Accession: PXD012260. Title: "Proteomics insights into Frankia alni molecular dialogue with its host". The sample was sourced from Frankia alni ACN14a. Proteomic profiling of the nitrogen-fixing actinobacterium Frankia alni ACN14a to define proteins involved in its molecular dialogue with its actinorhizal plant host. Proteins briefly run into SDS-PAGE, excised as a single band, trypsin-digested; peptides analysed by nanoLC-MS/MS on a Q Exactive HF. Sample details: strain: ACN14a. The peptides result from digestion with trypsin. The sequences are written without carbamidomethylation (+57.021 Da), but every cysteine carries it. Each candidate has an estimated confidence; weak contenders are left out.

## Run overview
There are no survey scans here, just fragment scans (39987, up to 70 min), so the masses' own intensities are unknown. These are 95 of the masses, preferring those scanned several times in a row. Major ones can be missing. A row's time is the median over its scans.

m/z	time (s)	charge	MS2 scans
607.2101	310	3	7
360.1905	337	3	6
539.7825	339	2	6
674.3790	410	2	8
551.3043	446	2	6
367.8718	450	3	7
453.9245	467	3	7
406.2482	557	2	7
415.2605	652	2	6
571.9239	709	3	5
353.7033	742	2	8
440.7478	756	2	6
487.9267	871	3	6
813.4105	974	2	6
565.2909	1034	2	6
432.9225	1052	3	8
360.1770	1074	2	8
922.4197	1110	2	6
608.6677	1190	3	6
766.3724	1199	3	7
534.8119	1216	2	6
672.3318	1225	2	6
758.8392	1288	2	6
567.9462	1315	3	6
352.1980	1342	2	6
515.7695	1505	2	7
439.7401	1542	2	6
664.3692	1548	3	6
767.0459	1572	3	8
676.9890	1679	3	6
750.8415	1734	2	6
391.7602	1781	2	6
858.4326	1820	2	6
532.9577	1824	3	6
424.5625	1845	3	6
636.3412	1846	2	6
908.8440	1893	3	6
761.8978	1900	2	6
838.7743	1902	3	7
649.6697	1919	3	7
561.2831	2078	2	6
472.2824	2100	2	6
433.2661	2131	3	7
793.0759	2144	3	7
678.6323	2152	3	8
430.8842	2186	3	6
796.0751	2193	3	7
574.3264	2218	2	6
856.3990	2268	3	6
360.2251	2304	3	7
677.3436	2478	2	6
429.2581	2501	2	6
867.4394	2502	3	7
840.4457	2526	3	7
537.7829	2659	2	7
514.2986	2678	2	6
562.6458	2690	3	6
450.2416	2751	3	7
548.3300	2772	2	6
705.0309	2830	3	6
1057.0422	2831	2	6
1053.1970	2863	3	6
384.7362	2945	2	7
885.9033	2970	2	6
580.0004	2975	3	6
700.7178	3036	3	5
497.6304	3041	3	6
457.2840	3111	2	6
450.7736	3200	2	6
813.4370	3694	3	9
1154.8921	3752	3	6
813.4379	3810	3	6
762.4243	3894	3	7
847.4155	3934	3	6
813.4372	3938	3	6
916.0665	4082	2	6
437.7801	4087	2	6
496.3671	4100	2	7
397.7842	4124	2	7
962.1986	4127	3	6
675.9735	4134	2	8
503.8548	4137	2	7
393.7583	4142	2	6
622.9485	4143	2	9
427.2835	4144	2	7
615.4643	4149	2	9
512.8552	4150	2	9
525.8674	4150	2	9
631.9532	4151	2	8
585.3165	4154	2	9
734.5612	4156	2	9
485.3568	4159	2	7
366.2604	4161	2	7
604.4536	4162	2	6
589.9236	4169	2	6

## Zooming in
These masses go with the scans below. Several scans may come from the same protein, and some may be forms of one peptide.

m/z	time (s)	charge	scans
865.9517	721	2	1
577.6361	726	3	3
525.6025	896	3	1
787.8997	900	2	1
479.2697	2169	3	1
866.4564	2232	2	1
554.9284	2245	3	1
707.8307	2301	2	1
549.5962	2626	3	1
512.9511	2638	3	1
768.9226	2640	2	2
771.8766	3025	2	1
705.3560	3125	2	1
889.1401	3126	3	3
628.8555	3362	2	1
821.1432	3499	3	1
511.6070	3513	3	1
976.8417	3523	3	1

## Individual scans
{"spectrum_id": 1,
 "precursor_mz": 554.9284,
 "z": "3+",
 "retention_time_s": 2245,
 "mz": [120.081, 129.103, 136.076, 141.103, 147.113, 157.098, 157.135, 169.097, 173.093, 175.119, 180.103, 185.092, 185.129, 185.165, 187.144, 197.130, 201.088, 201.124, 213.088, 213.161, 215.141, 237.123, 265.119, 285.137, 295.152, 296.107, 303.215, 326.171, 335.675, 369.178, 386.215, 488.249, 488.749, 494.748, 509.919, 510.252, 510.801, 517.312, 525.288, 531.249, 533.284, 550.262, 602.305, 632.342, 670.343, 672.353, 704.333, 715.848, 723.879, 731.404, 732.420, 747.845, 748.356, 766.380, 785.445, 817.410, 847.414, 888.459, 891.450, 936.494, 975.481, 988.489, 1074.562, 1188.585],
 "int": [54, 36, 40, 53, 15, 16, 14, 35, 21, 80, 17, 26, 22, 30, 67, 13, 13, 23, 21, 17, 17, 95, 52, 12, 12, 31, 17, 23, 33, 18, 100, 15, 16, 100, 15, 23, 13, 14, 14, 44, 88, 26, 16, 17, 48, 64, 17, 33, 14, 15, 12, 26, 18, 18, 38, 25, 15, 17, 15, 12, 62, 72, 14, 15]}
Peak assignments: 120.081 (immonium F), 141.103 (a2), 169.097 (b2), 175.119 (y1), 335.675 (y5(2+)), 386.215 (y3), 488.249 (y8(2+)), 488.749 (y8(2+)+i), 531.249 (y14(3+)), 533.284 (y4), 602.305 (y10(2+)), 670.343 (y5), 704.333 (y12(2+)), 715.848 (y13-CH4SO(2+)), 747.845 (y13(2+)), 817.410 (y6), 975.481 (y8)
Possible peptides:
1. APSGM(+15.99)EVSAFHFPNR (firm, 99%)
Protein: Uncharacterized protein (FRAAL1216, Q0RRE2)

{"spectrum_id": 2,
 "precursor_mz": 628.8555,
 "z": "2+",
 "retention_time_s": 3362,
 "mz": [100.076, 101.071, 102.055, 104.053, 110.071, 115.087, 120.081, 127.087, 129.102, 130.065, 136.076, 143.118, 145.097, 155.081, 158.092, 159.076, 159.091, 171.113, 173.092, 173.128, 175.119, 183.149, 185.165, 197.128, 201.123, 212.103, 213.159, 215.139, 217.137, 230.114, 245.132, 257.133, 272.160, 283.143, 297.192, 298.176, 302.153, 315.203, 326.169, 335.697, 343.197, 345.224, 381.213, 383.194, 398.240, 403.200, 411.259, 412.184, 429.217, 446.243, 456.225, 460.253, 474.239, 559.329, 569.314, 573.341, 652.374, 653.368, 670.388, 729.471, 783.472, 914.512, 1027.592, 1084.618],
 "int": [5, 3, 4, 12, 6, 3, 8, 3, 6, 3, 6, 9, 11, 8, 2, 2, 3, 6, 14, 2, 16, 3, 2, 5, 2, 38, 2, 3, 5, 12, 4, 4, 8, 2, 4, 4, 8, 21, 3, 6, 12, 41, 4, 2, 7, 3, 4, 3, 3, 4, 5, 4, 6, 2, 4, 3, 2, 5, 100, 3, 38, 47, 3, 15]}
Peak assignments: 104.053 (immonium M), 143.118 (GL-CO internal), 145.097 (a2), 155.081 (b2-H2O), 158.092 (y1-NH3), 159.076 (TG internal), 171.113 (GL internal), 173.092 (b2), 175.119 (y1), 212.103 (b3-H2O), 217.137 (LM-CO internal), 230.114 (b3), 245.132 (LM internal), 272.160 (TGL internal), 302.153 (GLM internal), 315.203 (a4), 326.169 (PLD internal), 335.697 (y6(2+)), 343.197 (b4), 345.224 (y3), 383.194 (PLDG internal), 403.200 (TGLM internal), 446.243 (a5), 456.225 (b5-H2O), 460.253 (y4), 474.239 (b5), 569.314 (b6-H2O), 573.341 (y5), 652.374 (y6-H2O), 653.368 (y6-NH3), 670.388 (y6), 783.472 (y7), 914.512 (y8), 1027.592 (y9), 1084.618 (y10)
Possible peptides:
1. ATGLMLPLDGLR (firm, 99%)
Protein: Proteasome protein (FRAAL1976, Q0RPA7)

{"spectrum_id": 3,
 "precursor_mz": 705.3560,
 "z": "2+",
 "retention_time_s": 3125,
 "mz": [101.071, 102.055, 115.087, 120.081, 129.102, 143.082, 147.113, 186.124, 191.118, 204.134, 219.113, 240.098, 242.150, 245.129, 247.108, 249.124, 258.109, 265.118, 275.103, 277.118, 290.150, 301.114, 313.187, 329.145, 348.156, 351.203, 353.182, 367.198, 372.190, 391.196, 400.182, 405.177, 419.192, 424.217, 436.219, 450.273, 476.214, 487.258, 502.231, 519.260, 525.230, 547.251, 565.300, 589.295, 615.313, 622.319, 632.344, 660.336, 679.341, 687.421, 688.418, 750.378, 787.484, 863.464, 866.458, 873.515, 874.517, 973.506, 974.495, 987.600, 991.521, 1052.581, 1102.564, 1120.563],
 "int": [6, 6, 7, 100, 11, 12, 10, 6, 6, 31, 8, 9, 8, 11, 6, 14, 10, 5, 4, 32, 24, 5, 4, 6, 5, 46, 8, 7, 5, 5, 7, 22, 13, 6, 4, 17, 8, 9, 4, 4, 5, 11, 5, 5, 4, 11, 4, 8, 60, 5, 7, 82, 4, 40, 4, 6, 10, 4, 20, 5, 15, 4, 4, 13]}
Peak assignments: 101.071 (immonium Q), 102.055 (immonium E), 115.087 (a2), 120.081 (immonium F), 129.102 (y1-H2O), 143.082 (b2), 147.113 (y1), 186.124 (y2-H2O), 191.118 (AF-CO internal), 204.134 (y2), 219.113 (AF internal), 240.098 (EQ-H2O internal), 242.150 (QL internal), 249.124 (FE-CO internal), 258.109 (EQ internal), 277.118 (FE internal), 290.150 (b3), 301.114 (AGGD internal), 313.187 (QLA internal), 329.145 (GGDV internal), 348.156 (AFE internal), 351.203 (y3), 391.196 (a4), 405.177 (FEQ internal), 419.192 (b4), 450.273 (y4), 476.214 (AFEQ internal), 487.258 (y10-H2O(2+)), 519.260 (a5), 547.251 (b5), 565.300 (y5), 622.319 (y6), 632.344 (a6), 660.336 (b6), 679.341 (y7), 750.378 (y8), 863.464 (y9), 973.506 (y10-H2O), 974.495 (y10-NH3), 991.521 (y10), 1120.563 (y11)
Possible peptides:
1. AAFEQLAGGDVFGK (firm, 99%)
Protein: Zinc-containing alcohol dehydrogenase (FRAAL5983, Q0RD65)

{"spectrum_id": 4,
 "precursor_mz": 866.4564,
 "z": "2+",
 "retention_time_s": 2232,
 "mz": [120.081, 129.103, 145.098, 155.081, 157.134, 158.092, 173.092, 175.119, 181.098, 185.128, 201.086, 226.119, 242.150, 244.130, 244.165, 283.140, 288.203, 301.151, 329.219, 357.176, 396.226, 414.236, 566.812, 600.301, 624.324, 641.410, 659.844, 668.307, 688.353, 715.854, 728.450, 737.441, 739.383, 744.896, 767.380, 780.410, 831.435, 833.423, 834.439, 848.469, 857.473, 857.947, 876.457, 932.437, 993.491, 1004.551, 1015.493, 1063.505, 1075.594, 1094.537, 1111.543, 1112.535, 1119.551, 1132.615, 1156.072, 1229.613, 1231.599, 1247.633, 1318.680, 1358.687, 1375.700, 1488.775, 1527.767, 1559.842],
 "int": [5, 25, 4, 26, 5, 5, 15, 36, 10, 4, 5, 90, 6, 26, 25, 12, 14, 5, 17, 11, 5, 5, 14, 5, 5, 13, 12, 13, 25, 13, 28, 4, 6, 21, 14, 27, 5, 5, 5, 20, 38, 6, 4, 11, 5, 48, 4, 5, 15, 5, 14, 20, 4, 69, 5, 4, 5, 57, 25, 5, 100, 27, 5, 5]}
Peak assignments: 120.081 (immonium F), 129.103 (y1-H2O), 145.098 (a2), 155.081 (b2-H2O), 157.134 (AL-CO internal), 173.092 (b2), 185.128 (AL internal), 226.119 (b3-H2O), 242.150 (ALG internal), 244.130 (b3), 244.165 (y2), 357.176 (LGAD internal), 396.226 (b5-H2O), 414.236 (b5), 566.812 (y11(2+)), 600.301 (b7), 624.324 (y12(2+)), 641.410 (y6), 659.844 (y13(2+)), 688.353 (y14(2+)), 728.450 (y7), 744.896 (y15(2+)), 780.410 (y16(2+)), 857.947 (p-NH3(2+)), 1004.551 (y9), 1075.594 (y10), 1132.615 (y11), 1247.633 (y12), 1318.680 (y13), 1358.687 (y14-NH3), 1375.700 (y14), 1488.775 (y15)
Possible peptides:
1. ATALGADGAFESGARLPK (firm, 99%)
Protein: Zinc-containing alcohol dehydrogenase (FRAAL5983, Q0RD65)

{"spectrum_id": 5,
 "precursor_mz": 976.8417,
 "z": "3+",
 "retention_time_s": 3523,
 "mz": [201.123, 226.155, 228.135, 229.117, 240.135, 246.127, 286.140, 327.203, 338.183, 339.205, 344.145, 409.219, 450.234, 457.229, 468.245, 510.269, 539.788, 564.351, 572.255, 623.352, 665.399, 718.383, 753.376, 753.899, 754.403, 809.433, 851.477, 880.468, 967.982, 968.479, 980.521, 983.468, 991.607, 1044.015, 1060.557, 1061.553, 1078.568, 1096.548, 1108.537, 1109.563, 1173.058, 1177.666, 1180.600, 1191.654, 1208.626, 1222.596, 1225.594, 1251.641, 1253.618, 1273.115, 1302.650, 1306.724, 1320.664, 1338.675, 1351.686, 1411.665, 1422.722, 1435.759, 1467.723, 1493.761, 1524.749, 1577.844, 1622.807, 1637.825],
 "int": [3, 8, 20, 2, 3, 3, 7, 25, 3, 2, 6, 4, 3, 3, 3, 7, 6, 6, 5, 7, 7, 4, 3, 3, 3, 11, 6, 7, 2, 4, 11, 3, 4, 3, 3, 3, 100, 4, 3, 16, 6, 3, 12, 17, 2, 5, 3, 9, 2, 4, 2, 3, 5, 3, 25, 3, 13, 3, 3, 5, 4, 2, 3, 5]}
Peak assignments: 226.155 (PK internal), 228.135 (b2), 327.203 (b3), 338.183 (y2), 339.205 (PAGL internal), 409.219 (y3), 510.269 (y4), 539.788 (y9(2+)), 564.351 (PKPAGL internal), 623.352 (y5), 718.383 (b13(2+)), 753.899 (b14(2+)), 754.403 (b14(2+)+i), 809.433 (y6), 880.468 (y7), 1060.557 (b20(2+)), 1061.553 (y9-NH3), 1078.568 (y9), 1177.666 (b11), 1191.654 (y10), 1251.641 (b23-H2O(2+)), 1306.724 (b12), 1351.686 (y11), 1422.722 (y12), 1435.759 (b13), 1493.761 (y13), 1577.844 (b15), 1622.807 (y14)
Possible peptides:
1. NLVPKPAGLTWEEAACLPTAWLTAYR (firm, 99%)
Protein: Zinc-containing alcohol dehydrogenase (FRAAL5983, Q0RD65)
Further peaks fit a co-eluting peptide: EGVVTVEESNTFGLELELTEGMRFDK/3 at m/z 977.14, with 286.140 (b3), 753.376 (y6), 983.468 (y8), 1096.548 (y9), 1225.594 (y10), 1338.675 (y11), 1467.723 (y12), 1637.825 (y14)

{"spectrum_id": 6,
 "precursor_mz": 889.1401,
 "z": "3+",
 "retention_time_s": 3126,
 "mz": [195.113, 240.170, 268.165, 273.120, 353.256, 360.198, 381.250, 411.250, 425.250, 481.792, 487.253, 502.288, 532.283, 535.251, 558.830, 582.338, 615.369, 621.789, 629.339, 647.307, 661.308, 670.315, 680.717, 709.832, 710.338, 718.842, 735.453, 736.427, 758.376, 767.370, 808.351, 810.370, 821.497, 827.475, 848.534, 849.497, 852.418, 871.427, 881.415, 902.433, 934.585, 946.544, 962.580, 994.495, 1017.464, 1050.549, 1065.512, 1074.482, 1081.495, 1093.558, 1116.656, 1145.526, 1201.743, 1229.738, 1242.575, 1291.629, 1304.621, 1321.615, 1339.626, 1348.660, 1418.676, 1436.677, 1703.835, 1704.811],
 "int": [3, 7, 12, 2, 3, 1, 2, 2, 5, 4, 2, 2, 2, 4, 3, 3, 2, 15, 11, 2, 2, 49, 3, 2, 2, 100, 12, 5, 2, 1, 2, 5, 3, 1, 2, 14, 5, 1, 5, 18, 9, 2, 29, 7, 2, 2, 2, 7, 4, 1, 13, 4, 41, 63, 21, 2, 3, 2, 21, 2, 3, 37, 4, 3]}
Peak assignments: 195.113 (PP internal), 268.165 (LPG internal), 360.198 (y4), 381.250 (LPGL internal), 425.250 (b9(2+)), 481.792 (b10(2+)), 532.283 (y6), 535.251 (PPPAGD internal), 558.830 (b12(2+)), 582.338 (b6), 615.369 (b13(2+)), 621.789 (y14(2+)), 629.339 (y7), 661.308 (y15-H2O(2+)), 670.315 (y15(2+)), 709.832 (y16-H2O(2+)), 710.338 (y16-NH3(2+)), 718.842 (y16(2+)), 758.376 (y8), 821.497 (a9), 849.497 (b9), 852.418 (y19(2+)), 902.433 (y10), 934.585 (a10), 962.580 (b10), 1017.464 (y11), 1074.482 (y12), 1116.656 (b12), 1145.526 (y13), 1201.743 (a13), 1229.738 (b13), 1242.575 (y14), 1321.615 (y15-H2O), 1339.626 (y15), 1418.676 (y16-H2O), 1436.677 (y16), 1703.835 (y19)
Possible peptides:
1. GRPASLPGLLPGLPPPAGDGSEPTAGGAR (firm, 99%)
Protein: Uncharacterized protein (FRAAL1216, Q0RRE2)

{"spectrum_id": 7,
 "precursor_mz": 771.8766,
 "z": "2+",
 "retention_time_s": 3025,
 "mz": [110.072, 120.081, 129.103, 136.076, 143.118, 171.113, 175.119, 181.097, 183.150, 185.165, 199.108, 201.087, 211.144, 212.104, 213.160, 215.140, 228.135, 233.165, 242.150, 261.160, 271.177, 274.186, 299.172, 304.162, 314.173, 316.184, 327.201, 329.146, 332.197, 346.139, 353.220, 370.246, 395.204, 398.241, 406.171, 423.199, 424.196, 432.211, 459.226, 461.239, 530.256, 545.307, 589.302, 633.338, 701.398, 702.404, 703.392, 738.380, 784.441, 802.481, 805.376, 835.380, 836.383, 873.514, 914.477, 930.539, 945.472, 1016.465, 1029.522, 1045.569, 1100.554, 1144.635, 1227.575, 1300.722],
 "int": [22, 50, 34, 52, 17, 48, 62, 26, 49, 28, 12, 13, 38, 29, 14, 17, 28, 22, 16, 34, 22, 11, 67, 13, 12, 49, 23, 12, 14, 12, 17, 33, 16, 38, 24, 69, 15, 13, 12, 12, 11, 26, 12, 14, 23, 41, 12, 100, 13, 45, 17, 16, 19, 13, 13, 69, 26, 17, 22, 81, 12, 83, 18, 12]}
Peak assignments: 120.081 (immonium F), 233.165 (a2), 261.160 (b2), 316.184 (y3), 332.197 (b3), 461.239 (b4), 589.302 (b5), 738.380 (y8), 805.376 (b7), 1016.465 (b10), 1227.575 (b12)
Possible peptides:
1. FLAEQSEPGGPNPLS (firm, 99%)
Protein: Proteasome protein (FRAAL1976, Q0RPA7)
Further peaks fit a co-eluting peptide: VAAGVVDGAGTVLASVR/2 at m/z 771.44, with 171.113 (b2), 175.119 (y1), 242.150 (b3), 274.186 (y2), 299.172 (b4), 398.241 (b5), 802.481 (y8), 873.514 (y9), 930.539 (y10), 1045.569 (y11), 1144.635 (y12), 1300.722 (y14)

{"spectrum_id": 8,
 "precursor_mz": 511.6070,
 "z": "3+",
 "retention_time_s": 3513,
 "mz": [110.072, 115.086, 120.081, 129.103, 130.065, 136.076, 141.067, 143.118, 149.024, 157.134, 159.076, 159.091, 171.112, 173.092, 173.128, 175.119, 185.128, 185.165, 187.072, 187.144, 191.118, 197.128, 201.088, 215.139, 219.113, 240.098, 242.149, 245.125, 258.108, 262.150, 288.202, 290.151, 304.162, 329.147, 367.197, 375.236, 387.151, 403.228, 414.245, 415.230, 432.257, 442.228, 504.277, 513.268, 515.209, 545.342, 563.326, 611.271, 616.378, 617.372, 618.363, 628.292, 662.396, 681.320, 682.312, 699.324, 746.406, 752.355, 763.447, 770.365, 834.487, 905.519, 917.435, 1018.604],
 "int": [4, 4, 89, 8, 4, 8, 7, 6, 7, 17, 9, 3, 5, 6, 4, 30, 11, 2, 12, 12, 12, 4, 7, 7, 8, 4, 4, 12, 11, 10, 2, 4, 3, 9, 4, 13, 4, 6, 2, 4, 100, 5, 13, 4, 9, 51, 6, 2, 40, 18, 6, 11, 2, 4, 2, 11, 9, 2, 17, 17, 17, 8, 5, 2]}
Peak assignments: 120.081 (immonium F), 143.118 (LG-CO internal), 157.134 (LA-CO internal), 159.076 (a2), 171.112 (LG internal), 173.092 (AE-CO internal), 175.119 (y1), 185.128 (LA internal), 187.072 (b2), 191.118 (AF-CO internal), 201.088 (AE internal), 219.113 (AF internal), 240.098 (b3-H2O), 242.149 (QL internal), 245.125 (y2-NH3), 258.108 (b3), 262.150 (y2), 290.151 (AAF internal), 329.147 (AEQ internal), 375.236 (y3), 387.151 (b4), 414.245 (y4-H2O), 415.230 (y4-NH3), 432.257 (y4), 442.228 (AEQL internal), 515.209 (b5), 545.342 (y5), 611.271 (b6-NH3), 616.378 (y6), 628.292 (b6), 681.320 (b7-H2O), 682.312 (b7-NH3), 699.324 (b7), 752.355 (b8-H2O), 763.447 (y7), 770.365 (b8), 834.487 (y8), 905.519 (y9), 917.435 (b9), 1018.604 (y10)
Possible peptides:
1. ADAEQLAAFALGISR (firm, 99%)
Protein: Release factor glutamine methyltransferase (prmC, Q0RDA1)

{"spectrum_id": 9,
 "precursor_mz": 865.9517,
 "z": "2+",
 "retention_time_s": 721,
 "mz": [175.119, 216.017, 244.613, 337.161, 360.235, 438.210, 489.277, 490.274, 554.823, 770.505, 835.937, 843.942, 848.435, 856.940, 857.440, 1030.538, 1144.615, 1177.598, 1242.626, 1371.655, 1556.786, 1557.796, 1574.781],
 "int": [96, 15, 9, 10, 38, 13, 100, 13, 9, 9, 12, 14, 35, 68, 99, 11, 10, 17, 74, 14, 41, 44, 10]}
Peak assignments: 175.119 (y1), 337.161 (b4), 360.235 (y3), 438.210 (b5), 489.277 (y4), 856.940 (p-H2O(2+)), 857.440 (p-NH3(2+)), 1030.538 (y9-NH3), 1177.598 (y10-NH3), 1242.626 (b12), 1371.655 (b13), 1556.786 (b15), 1557.796 (b15+i)
Possible peptides:
1. AAGHTVFVTSRDEGKR (good, 90%)
Protein: Zinc-containing alcohol dehydrogenase (FRAAL5983, Q0RD65)

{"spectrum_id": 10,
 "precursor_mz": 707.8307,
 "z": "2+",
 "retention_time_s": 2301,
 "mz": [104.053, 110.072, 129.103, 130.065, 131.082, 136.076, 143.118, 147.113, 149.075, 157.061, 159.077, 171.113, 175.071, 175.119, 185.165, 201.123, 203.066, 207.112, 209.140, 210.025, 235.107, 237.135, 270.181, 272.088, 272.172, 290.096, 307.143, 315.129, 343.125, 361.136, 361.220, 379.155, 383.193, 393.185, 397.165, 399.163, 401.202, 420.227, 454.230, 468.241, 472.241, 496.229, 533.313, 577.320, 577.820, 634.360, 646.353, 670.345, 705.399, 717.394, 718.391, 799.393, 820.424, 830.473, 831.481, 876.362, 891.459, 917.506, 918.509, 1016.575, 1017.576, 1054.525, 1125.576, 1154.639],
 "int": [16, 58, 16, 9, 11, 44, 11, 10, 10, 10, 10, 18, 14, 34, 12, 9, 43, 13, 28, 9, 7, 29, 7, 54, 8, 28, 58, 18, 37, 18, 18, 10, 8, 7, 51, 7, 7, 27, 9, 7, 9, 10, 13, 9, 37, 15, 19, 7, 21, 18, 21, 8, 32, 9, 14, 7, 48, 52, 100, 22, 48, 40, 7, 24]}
Peak assignments: 129.103 (y1-H2O), 136.076 (immonium Y), 147.113 (y1), 175.071 (a2), 203.066 (b2), 272.088 (b3-H2O), 290.096 (b3), 307.143 (y2), 343.125 (b4-H2O), 361.136 (b4), 401.202 (DATL internal), 420.227 (y3), 533.313 (y4), 634.360 (y5), 705.399 (y6), 820.424 (y7), 891.459 (y8), 1054.525 (y9)
Possible peptides:
1. SDSAYADATLICK (firm, 99%)
Protein: Uncharacterized protein (FRAAL1216, Q0RRE2)

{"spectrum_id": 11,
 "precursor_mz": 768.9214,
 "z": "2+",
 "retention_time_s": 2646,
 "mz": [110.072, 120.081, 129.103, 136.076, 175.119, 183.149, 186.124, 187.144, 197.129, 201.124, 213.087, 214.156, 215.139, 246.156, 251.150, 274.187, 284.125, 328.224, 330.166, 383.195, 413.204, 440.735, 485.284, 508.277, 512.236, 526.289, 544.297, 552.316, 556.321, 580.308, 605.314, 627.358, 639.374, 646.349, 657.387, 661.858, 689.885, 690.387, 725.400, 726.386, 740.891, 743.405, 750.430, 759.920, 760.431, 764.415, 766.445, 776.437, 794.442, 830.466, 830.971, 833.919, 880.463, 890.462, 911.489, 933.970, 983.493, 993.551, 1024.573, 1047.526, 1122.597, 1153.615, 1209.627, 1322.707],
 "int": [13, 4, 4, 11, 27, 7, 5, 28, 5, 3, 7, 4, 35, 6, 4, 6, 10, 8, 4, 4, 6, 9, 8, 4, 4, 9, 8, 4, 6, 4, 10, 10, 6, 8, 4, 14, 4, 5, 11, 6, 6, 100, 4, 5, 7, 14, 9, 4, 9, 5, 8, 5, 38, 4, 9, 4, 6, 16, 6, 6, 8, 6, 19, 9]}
Peak assignments: 110.072 (immonium H), 175.119 (y1), 187.144 (a2), 197.129 (b2-H2O), 201.124 (LS internal), 215.139 (b2), 251.150 (LH internal), 328.224 (b3), 330.166 (LSE internal), 440.735 (y8(2+)), 526.289 (b5-H2O), 544.297 (b5), 605.314 (y11(2+)), 639.374 (b6-H2O), 646.349 (y6), 657.387 (b6), 661.858 (y12(2+)), 725.400 (y7-H2O), 726.386 (y7-NH3), 743.405 (y7), 759.920 (p-H2O(2+)), 766.445 (a7), 776.437 (b7-H2O), 794.442 (b7), 880.463 (y8), 993.551 (y9), 1122.597 (y10), 1209.627 (y11), 1322.707 (y12)
Possible peptides:
1. TLLSELHPGTLAER (firm, 99%)
Protein: Zinc-containing alcohol dehydrogenase (FRAAL5983, Q0RD65)

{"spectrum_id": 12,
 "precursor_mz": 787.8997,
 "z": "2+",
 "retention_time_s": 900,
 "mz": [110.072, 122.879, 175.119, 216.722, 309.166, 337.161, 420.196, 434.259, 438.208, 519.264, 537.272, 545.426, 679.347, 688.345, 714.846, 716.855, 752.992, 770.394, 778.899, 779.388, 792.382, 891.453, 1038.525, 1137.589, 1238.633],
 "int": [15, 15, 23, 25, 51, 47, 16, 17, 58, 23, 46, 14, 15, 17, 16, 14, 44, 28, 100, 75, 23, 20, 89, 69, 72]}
Peak assignments: 110.072 (immonium H), 309.166 (a4), 337.161 (b4), 420.196 (b5-H2O), 438.208 (b5), 519.264 (b6-H2O), 537.272 (b6), 679.347 (y12-H2O(2+)), 688.345 (y12(2+)), 714.846 (b14(2+)), 716.855 (y13(2+)), 778.899 (p-H2O(2+)), 779.388 (p-NH3(2+)), 792.382 (y7), 891.453 (y8), 1038.525 (y9), 1137.589 (y10), 1238.633 (y11)
Possible peptides:
1. AAGHTVFVTSRDEGK (firm, 99%)
Protein: Zinc-containing alcohol dehydrogenase (FRAAL5983, Q0RD65)

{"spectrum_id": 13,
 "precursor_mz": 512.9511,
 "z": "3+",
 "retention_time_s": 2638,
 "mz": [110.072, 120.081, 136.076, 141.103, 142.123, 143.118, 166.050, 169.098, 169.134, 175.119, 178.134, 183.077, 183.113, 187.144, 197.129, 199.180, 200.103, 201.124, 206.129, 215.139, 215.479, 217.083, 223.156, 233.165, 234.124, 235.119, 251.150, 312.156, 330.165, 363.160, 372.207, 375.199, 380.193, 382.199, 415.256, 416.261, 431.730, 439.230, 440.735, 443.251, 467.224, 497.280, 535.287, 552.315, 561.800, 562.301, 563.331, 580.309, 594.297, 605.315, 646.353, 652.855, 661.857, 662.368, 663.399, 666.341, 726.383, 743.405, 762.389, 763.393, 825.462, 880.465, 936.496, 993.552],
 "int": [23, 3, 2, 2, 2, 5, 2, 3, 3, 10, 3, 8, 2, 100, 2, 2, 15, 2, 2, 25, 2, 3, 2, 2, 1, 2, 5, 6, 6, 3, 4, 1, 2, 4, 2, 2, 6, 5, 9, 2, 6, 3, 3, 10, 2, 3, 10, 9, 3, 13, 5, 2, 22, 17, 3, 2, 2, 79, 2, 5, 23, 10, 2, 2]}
The same neutral mass as scan 11, at another charge and at about the same time. Recurring here: that scan's y1, y6, y7, y8, y8(2+), y9, y11(2+) and y12(2+).
Peak assignments: 110.072 (immonium H), 175.119 (y1), 183.113 (LS-H2O internal), 187.144 (a2), 197.129 (b2-H2O), 201.124 (LS internal), 215.139 (b2), 217.083 (SE internal), 223.156 (LH-CO internal), 235.119 (HP internal), 251.150 (LH internal), 312.156 (LSE-H2O internal), 330.165 (LSE internal), 372.207 (y7(2+)), 375.199 (y3), 380.193 (ELH internal), 415.256 (b4), 431.730 (y8-H2O(2+)), 440.735 (y8(2+)), 443.251 (LLSE internal), 467.224 (SELH internal), 497.280 (y9(2+)), 561.800 (y10(2+)), 562.301 (y10(2+)+i), 605.315 (y11(2+)), 646.353 (y6), 652.855 (y12-H2O(2+)), 661.857 (y12(2+)), 726.383 (y7-NH3), 743.405 (y7), 880.465 (y8), 993.552 (y9)
Possible peptides:
1. TLLSELHPGTLAER (firm, 99%)
Protein: Zinc-containing alcohol dehydrogenase (FRAAL5983, Q0RD65)

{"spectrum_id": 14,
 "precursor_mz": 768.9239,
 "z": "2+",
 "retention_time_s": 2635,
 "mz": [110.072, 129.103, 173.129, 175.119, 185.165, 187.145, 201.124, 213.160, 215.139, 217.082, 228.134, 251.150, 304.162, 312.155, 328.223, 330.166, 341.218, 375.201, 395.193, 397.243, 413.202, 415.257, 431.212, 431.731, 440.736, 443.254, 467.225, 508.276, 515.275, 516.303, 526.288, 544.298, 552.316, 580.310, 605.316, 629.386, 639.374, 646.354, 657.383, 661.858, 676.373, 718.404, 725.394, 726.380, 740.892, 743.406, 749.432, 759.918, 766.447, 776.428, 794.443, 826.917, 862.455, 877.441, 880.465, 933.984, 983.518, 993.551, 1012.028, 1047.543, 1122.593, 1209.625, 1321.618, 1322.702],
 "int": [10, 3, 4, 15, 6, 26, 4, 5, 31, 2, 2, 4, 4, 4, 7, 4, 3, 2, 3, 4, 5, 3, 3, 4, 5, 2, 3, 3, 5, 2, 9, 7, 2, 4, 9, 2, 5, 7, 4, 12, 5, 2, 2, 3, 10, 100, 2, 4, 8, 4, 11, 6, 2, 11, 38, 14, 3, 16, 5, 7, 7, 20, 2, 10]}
Same neutral mass as scan 13, at another charge and at about the same time. Shared peaks include that scan's y3, y6, y7, y8, y8(2+), y9, y11(2+) and y12(2+).
Peak assignments: 110.072 (immonium H), 173.129 (LS-CO internal), 175.119 (y1), 187.145 (a2), 201.124 (LS internal), 215.139 (b2), 217.082 (SE internal), 251.150 (LH internal), 304.162 (y2), 312.155 (LSE-H2O internal), 328.223 (b3), 330.166 (LSE internal), 375.201 (y3), 397.243 (b4-H2O), 415.257 (b4), 431.731 (y8-H2O(2+)), 440.736 (y8(2+)), 443.254 (LLSE internal), 467.225 (SELH internal), 516.303 (a5), 526.288 (b5-H2O), 544.298 (b5), 605.316 (y11(2+)), 629.386 (a6), 639.374 (b6-H2O), 646.354 (y6), 657.383 (b6), 661.858 (y12(2+)), 718.404 (y13(2+)), 725.394 (y7-H2O), 726.380 (y7-NH3), 743.406 (y7), 759.918 (p-H2O(2+)), 766.447 (a7), 776.428 (b7-H2O), 794.443 (b7), 862.455 (y8-H2O), 880.465 (y8), 993.551 (y9), 1122.593 (y10), 1209.625 (y11), 1322.702 (y12)
Possible peptides:
1. TLLSELHPGTLAER (firm, 99%)
Protein: Zinc-containing alcohol dehydrogenase (FRAAL5983, Q0RD65)

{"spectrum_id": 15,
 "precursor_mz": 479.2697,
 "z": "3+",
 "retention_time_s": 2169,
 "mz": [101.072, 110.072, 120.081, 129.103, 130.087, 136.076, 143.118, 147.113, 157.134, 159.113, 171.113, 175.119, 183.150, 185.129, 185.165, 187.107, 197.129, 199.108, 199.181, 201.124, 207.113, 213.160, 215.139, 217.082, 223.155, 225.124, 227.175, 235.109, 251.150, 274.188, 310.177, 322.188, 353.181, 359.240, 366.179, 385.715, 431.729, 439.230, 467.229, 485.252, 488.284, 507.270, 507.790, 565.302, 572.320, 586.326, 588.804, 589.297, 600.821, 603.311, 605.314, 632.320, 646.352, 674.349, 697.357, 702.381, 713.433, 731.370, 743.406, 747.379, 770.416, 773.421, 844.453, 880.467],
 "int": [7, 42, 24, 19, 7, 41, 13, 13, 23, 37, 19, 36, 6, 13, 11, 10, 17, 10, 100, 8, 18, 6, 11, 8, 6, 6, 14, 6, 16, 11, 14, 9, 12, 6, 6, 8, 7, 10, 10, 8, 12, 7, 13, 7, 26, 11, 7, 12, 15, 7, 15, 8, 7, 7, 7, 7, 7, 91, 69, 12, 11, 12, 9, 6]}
Compared with scan 11, the neutral mass is about 101.04 Da lighter. Shared peaks include scan 11's y1, y6, y7, y8 and y11(2+).
Peak assignments: 110.072 (immonium H), 175.119 (y1), 199.181 (a2), 227.175 (b2), 431.729 (y8-H2O(2+)), 467.229 (SELH internal), 488.284 (y4), 605.314 (y11(2+)), 646.352 (y6), 743.406 (y7), 880.467 (y8)
Possible peptides:
1. LLSELHPGTLAER (firm, 99%)
Protein: Zinc-containing alcohol dehydrogenase (FRAAL5983, Q0RD65)

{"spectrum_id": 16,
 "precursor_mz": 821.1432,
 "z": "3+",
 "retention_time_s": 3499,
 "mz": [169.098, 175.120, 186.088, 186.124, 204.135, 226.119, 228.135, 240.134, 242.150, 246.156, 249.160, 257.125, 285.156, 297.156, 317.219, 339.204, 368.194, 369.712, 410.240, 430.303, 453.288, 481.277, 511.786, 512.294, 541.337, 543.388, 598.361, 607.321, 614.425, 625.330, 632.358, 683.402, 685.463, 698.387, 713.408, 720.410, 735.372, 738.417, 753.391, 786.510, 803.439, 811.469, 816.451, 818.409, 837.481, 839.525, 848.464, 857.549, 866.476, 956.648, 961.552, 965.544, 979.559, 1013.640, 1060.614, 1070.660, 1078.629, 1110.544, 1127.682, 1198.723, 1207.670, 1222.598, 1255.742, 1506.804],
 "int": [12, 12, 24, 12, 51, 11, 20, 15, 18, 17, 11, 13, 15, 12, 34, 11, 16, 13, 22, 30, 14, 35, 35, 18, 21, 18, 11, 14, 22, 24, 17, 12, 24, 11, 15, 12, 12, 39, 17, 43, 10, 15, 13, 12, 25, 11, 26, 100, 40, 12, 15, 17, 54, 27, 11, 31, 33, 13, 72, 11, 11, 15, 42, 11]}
Peak assignments: 169.098 (PA internal), 186.088 (QG internal), 186.124 (y2-H2O), 204.135 (y2), 228.135 (VQ internal), 240.134 (PAA internal), 242.150 (b3), 257.125 (QGA internal), 285.156 (VQG internal), 297.156 (PAAG internal), 317.219 (y3), 339.204 (b4), 410.240 (b5), 430.303 (y4), 481.277 (b6), 543.388 (y5), 614.425 (y6), 683.402 (y16-H2O(2+)), 685.463 (y7), 753.391 (b10), 786.510 (y8), 848.464 (b11-H2O), 857.549 (y9), 866.476 (b11), 961.552 (b12-H2O), 979.559 (b12), 1013.640 (y11), 1060.614 (b13-H2O), 1070.660 (y12), 1078.629 (b13), 1127.682 (y13), 1198.723 (y14), 1255.742 (y15)
Possible peptides:
1. AGLPAAGGGTLLVQGAGGGVATAALLIGK (firm, 99%)
Protein: Zinc-containing alcohol dehydrogenase (FRAAL5983, Q0RD65)

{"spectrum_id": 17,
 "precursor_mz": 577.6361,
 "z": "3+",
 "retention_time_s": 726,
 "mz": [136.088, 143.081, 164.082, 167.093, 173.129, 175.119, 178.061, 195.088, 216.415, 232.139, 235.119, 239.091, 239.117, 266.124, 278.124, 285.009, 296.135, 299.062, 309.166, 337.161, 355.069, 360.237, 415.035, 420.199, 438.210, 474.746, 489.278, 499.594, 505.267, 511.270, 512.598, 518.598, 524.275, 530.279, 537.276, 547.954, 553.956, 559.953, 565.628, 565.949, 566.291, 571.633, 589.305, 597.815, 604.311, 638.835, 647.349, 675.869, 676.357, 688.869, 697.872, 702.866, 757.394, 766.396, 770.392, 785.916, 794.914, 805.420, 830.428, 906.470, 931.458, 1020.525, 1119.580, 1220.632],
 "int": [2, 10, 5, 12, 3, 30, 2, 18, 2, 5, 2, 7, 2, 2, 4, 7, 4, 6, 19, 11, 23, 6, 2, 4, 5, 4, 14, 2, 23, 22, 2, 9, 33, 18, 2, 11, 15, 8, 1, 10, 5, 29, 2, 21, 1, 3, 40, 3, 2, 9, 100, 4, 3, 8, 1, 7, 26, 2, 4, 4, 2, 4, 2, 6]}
Same neutral mass as scan 9, in a different charge state and at about the same time. Recurring here: scan 9's b4, b5, y1, y3 and y4.
Peak assignments: 143.081 (b2), 167.093 (GH-CO internal), 175.119 (y1), 195.088 (GH internal), 266.124 (AGH internal), 278.124 (GHT-H2O internal), 296.135 (GHT internal), 309.166 (a4), 337.161 (b4), 360.237 (y3), 420.199 (b5-H2O), 438.210 (b5), 474.746 (y8(2+)), 489.278 (y4), 511.270 (y13(3+)), 524.275 (y9(2+)), 530.279 (y14(3+)), 537.276 (b6), 553.956 (y15(3+)), 571.633 (p-H2O(3+)), 589.305 (y10-NH3(2+)), 597.815 (y10(2+)), 604.311 (y5), 638.835 (y11-NH3(2+)), 647.349 (y11(2+)), 688.869 (y12-H2O(2+)), 697.872 (y12(2+)), 757.394 (y13-H2O(2+)), 766.396 (y13(2+)), 785.916 (y14-H2O(2+)), 794.914 (y14(2+)), 830.428 (y15(2+)), 931.458 (y8-NH3)
Possible peptides:
1. AAGHTVFVTSRDEGKR (firm, 99%)
Protein: Zinc-containing alcohol dehydrogenase (FRAAL5983, Q0RD65)

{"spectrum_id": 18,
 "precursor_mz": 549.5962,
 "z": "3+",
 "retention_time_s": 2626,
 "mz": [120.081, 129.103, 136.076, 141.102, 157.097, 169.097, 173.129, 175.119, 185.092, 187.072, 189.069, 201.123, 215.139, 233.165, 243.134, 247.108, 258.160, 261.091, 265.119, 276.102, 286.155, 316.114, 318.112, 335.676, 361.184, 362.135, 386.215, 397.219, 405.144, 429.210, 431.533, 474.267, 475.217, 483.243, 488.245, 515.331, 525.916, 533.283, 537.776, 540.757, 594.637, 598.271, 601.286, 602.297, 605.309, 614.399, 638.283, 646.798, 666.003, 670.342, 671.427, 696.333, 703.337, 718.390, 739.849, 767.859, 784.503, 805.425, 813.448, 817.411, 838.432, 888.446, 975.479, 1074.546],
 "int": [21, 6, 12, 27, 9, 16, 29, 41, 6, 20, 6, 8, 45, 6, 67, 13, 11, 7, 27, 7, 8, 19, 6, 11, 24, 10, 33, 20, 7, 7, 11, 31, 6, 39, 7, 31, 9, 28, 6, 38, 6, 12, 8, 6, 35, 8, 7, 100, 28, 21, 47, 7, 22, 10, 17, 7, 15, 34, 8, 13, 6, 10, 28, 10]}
Relative to scan 1, this peptide measures about 16.00 Da lighter. Recurring here: that scan's y3, y4, y5, y5(2+), y6, y8, y8(2+) and y10(2+). Moved by the same mass, divided by the ion's charge: scan 1's y12(2+) to 696.333, y13(2+) to 739.849, y14(3+) to 525.916.
Peak assignments: 120.081 (immonium F), 141.102 (a2), 169.097 (b2), 175.119 (y1), 276.102 (SGM internal), 318.112 (GME internal), 335.676 (y5(2+)), 386.215 (y3), 405.144 (SGME internal), 488.245 (y8(2+)), 525.916 (y14(3+)), 533.283 (y4), 537.776 (y9(2+)), 602.297 (y10(2+)), 670.342 (y5), 696.333 (y12(2+)), 739.849 (y13(2+)), 817.411 (y6), 888.446 (y7), 975.479 (y8), 1074.546 (y9)
Possible peptides:
1. APSGMEVSAFHFPNR (firm, 99%)
Protein: Uncharacterized protein (FRAAL1216, Q0RRE2)
Further peaks fit a co-eluting peptide: EYSLMLGER/2 at m/z 549.27, with 361.184 (y3), 474.267 (y4), 605.309 (y5), 718.390 (y6), 805.425 (y7)

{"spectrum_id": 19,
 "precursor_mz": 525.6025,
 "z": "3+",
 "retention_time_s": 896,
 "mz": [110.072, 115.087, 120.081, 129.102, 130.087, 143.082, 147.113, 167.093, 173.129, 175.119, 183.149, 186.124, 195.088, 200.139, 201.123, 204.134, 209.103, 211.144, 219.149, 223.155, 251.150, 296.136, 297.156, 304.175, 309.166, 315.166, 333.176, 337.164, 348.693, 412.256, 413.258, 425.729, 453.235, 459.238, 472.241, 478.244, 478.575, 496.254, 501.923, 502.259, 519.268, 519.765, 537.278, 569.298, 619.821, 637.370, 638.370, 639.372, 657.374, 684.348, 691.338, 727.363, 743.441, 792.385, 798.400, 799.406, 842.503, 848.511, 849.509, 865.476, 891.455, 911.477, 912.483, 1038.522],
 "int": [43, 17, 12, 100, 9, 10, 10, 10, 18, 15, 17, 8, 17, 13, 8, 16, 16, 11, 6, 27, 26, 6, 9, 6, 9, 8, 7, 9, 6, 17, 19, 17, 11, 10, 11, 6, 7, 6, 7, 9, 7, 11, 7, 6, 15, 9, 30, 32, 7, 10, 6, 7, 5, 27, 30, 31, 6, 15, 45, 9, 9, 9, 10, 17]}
Same neutral mass as scan 12, at another charge and at about the same time. Recurring here: that scan's b4, b6, y7, y8 and y9.
Peak assignments: 110.072 (immonium H), 115.087 (a2), 120.081 (immonium F), 129.102 (y1-H2O), 130.087 (y1-NH3), 143.082 (b2), 147.113 (y1), 167.093 (y3(2+)), 186.124 (y2-H2O), 204.134 (y2), 296.136 (GHT internal), 309.166 (a4), 315.166 (y3-H2O), 333.176 (y3), 337.164 (b4), 459.238 (y12(3+)), 478.244 (y13(3+)), 478.575 (y13(3+)+i), 501.923 (y14(3+)), 502.259 (y14(3+)+i), 519.268 (b6-H2O), 519.765 (y9(2+)), 537.278 (b6), 569.298 (y10(2+)), 619.821 (y11(2+)), 684.348 (b7), 691.338 (y6), 792.385 (y7), 891.455 (y8), 1038.522 (y9)
Possible peptides:
1. AAGHTVFVTSRDEGK (firm, 99%)
Protein: Zinc-containing alcohol dehydrogenase (FRAAL5983, Q0RD65)

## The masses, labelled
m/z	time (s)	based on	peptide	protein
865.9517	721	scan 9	AAGHTVFVTSRDEGKR	Zinc-containing alcohol dehydrogenase (Q0RD65)
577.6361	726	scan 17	AAGHTVFVTSRDEGKR	Zinc-containing alcohol dehydrogenase (Q0RD65)
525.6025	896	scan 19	AAGHTVFVTSRDEGK	Zinc-containing alcohol dehydrogenase (Q0RD65)
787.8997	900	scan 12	AAGHTVFVTSRDEGK	Zinc-containing alcohol dehydrogenase (Q0RD65)
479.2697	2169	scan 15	LLSELHPGTLAER	Zinc-containing alcohol dehydrogenase (Q0RD65)
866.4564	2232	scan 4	ATALGADGAFESGARLPK	Zinc-containing alcohol dehydrogenase (Q0RD65)
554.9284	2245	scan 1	APSGM(+15.99)EVSAFHFPNR	Uncharacterized protein (Q0RRE2)
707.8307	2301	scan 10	SDSAYADATLICK	Uncharacterized protein (Q0RRE2)
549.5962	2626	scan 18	APSGMEVSAFHFPNR	Uncharacterized protein (Q0RRE2)
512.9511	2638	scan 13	TLLSELHPGTLAER	Zinc-containing alcohol dehydrogenase (Q0RD65)
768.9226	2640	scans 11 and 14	TLLSELHPGTLAER	Zinc-containing alcohol dehydrogenase (Q0RD65)
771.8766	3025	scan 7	FLAEQSEPGGPNPLS	Proteasome protein (Q0RPA7)
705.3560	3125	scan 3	AAFEQLAGGDVFGK	Zinc-containing alcohol dehydrogenase (Q0RD65)
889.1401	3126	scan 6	GRPASLPGLLPGLPPPAGDGSEPTAGGAR	Uncharacterized protein (Q0RRE2)
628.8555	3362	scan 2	ATGLMLPLDGLR	Proteasome protein (Q0RPA7)
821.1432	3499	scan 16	AGLPAAGGGTLLVQGAGGGVATAALLIGK	Zinc-containing alcohol dehydrogenase (Q0RD65)
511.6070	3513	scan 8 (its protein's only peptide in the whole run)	ADAEQLAAFALGISR	prmC (rests on one peptide)
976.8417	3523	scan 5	NLVPKPAGLTWEEAACLPTAWLTAYR	Zinc-containing alcohol dehydrogenase (Q0RD65)

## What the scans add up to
- Scans 1, 6, 10 and 18: 3 peptides of Uncharacterized protein (FRAAL1216, Q0RRE2). These scans cover residues 167-195 and 291-318 of its 403 residues.
- Scans 2 and 7: 2 peptides of Proteasome protein (FRAAL1976, Q0RPA7). These scans cover residues 222-233 and 298-312 of its 312 residues.
- Scans 3, 4, 5, 9, 11, 12, 13, 14, 15, 16, 17 and 19: 8 peptides of Zinc-containing alcohol dehydrogenase (FRAAL5983, Q0RD65). These scans cover residues 101-114, 121-146, 152-196, 199-216 and 306-319 of its 324 residues.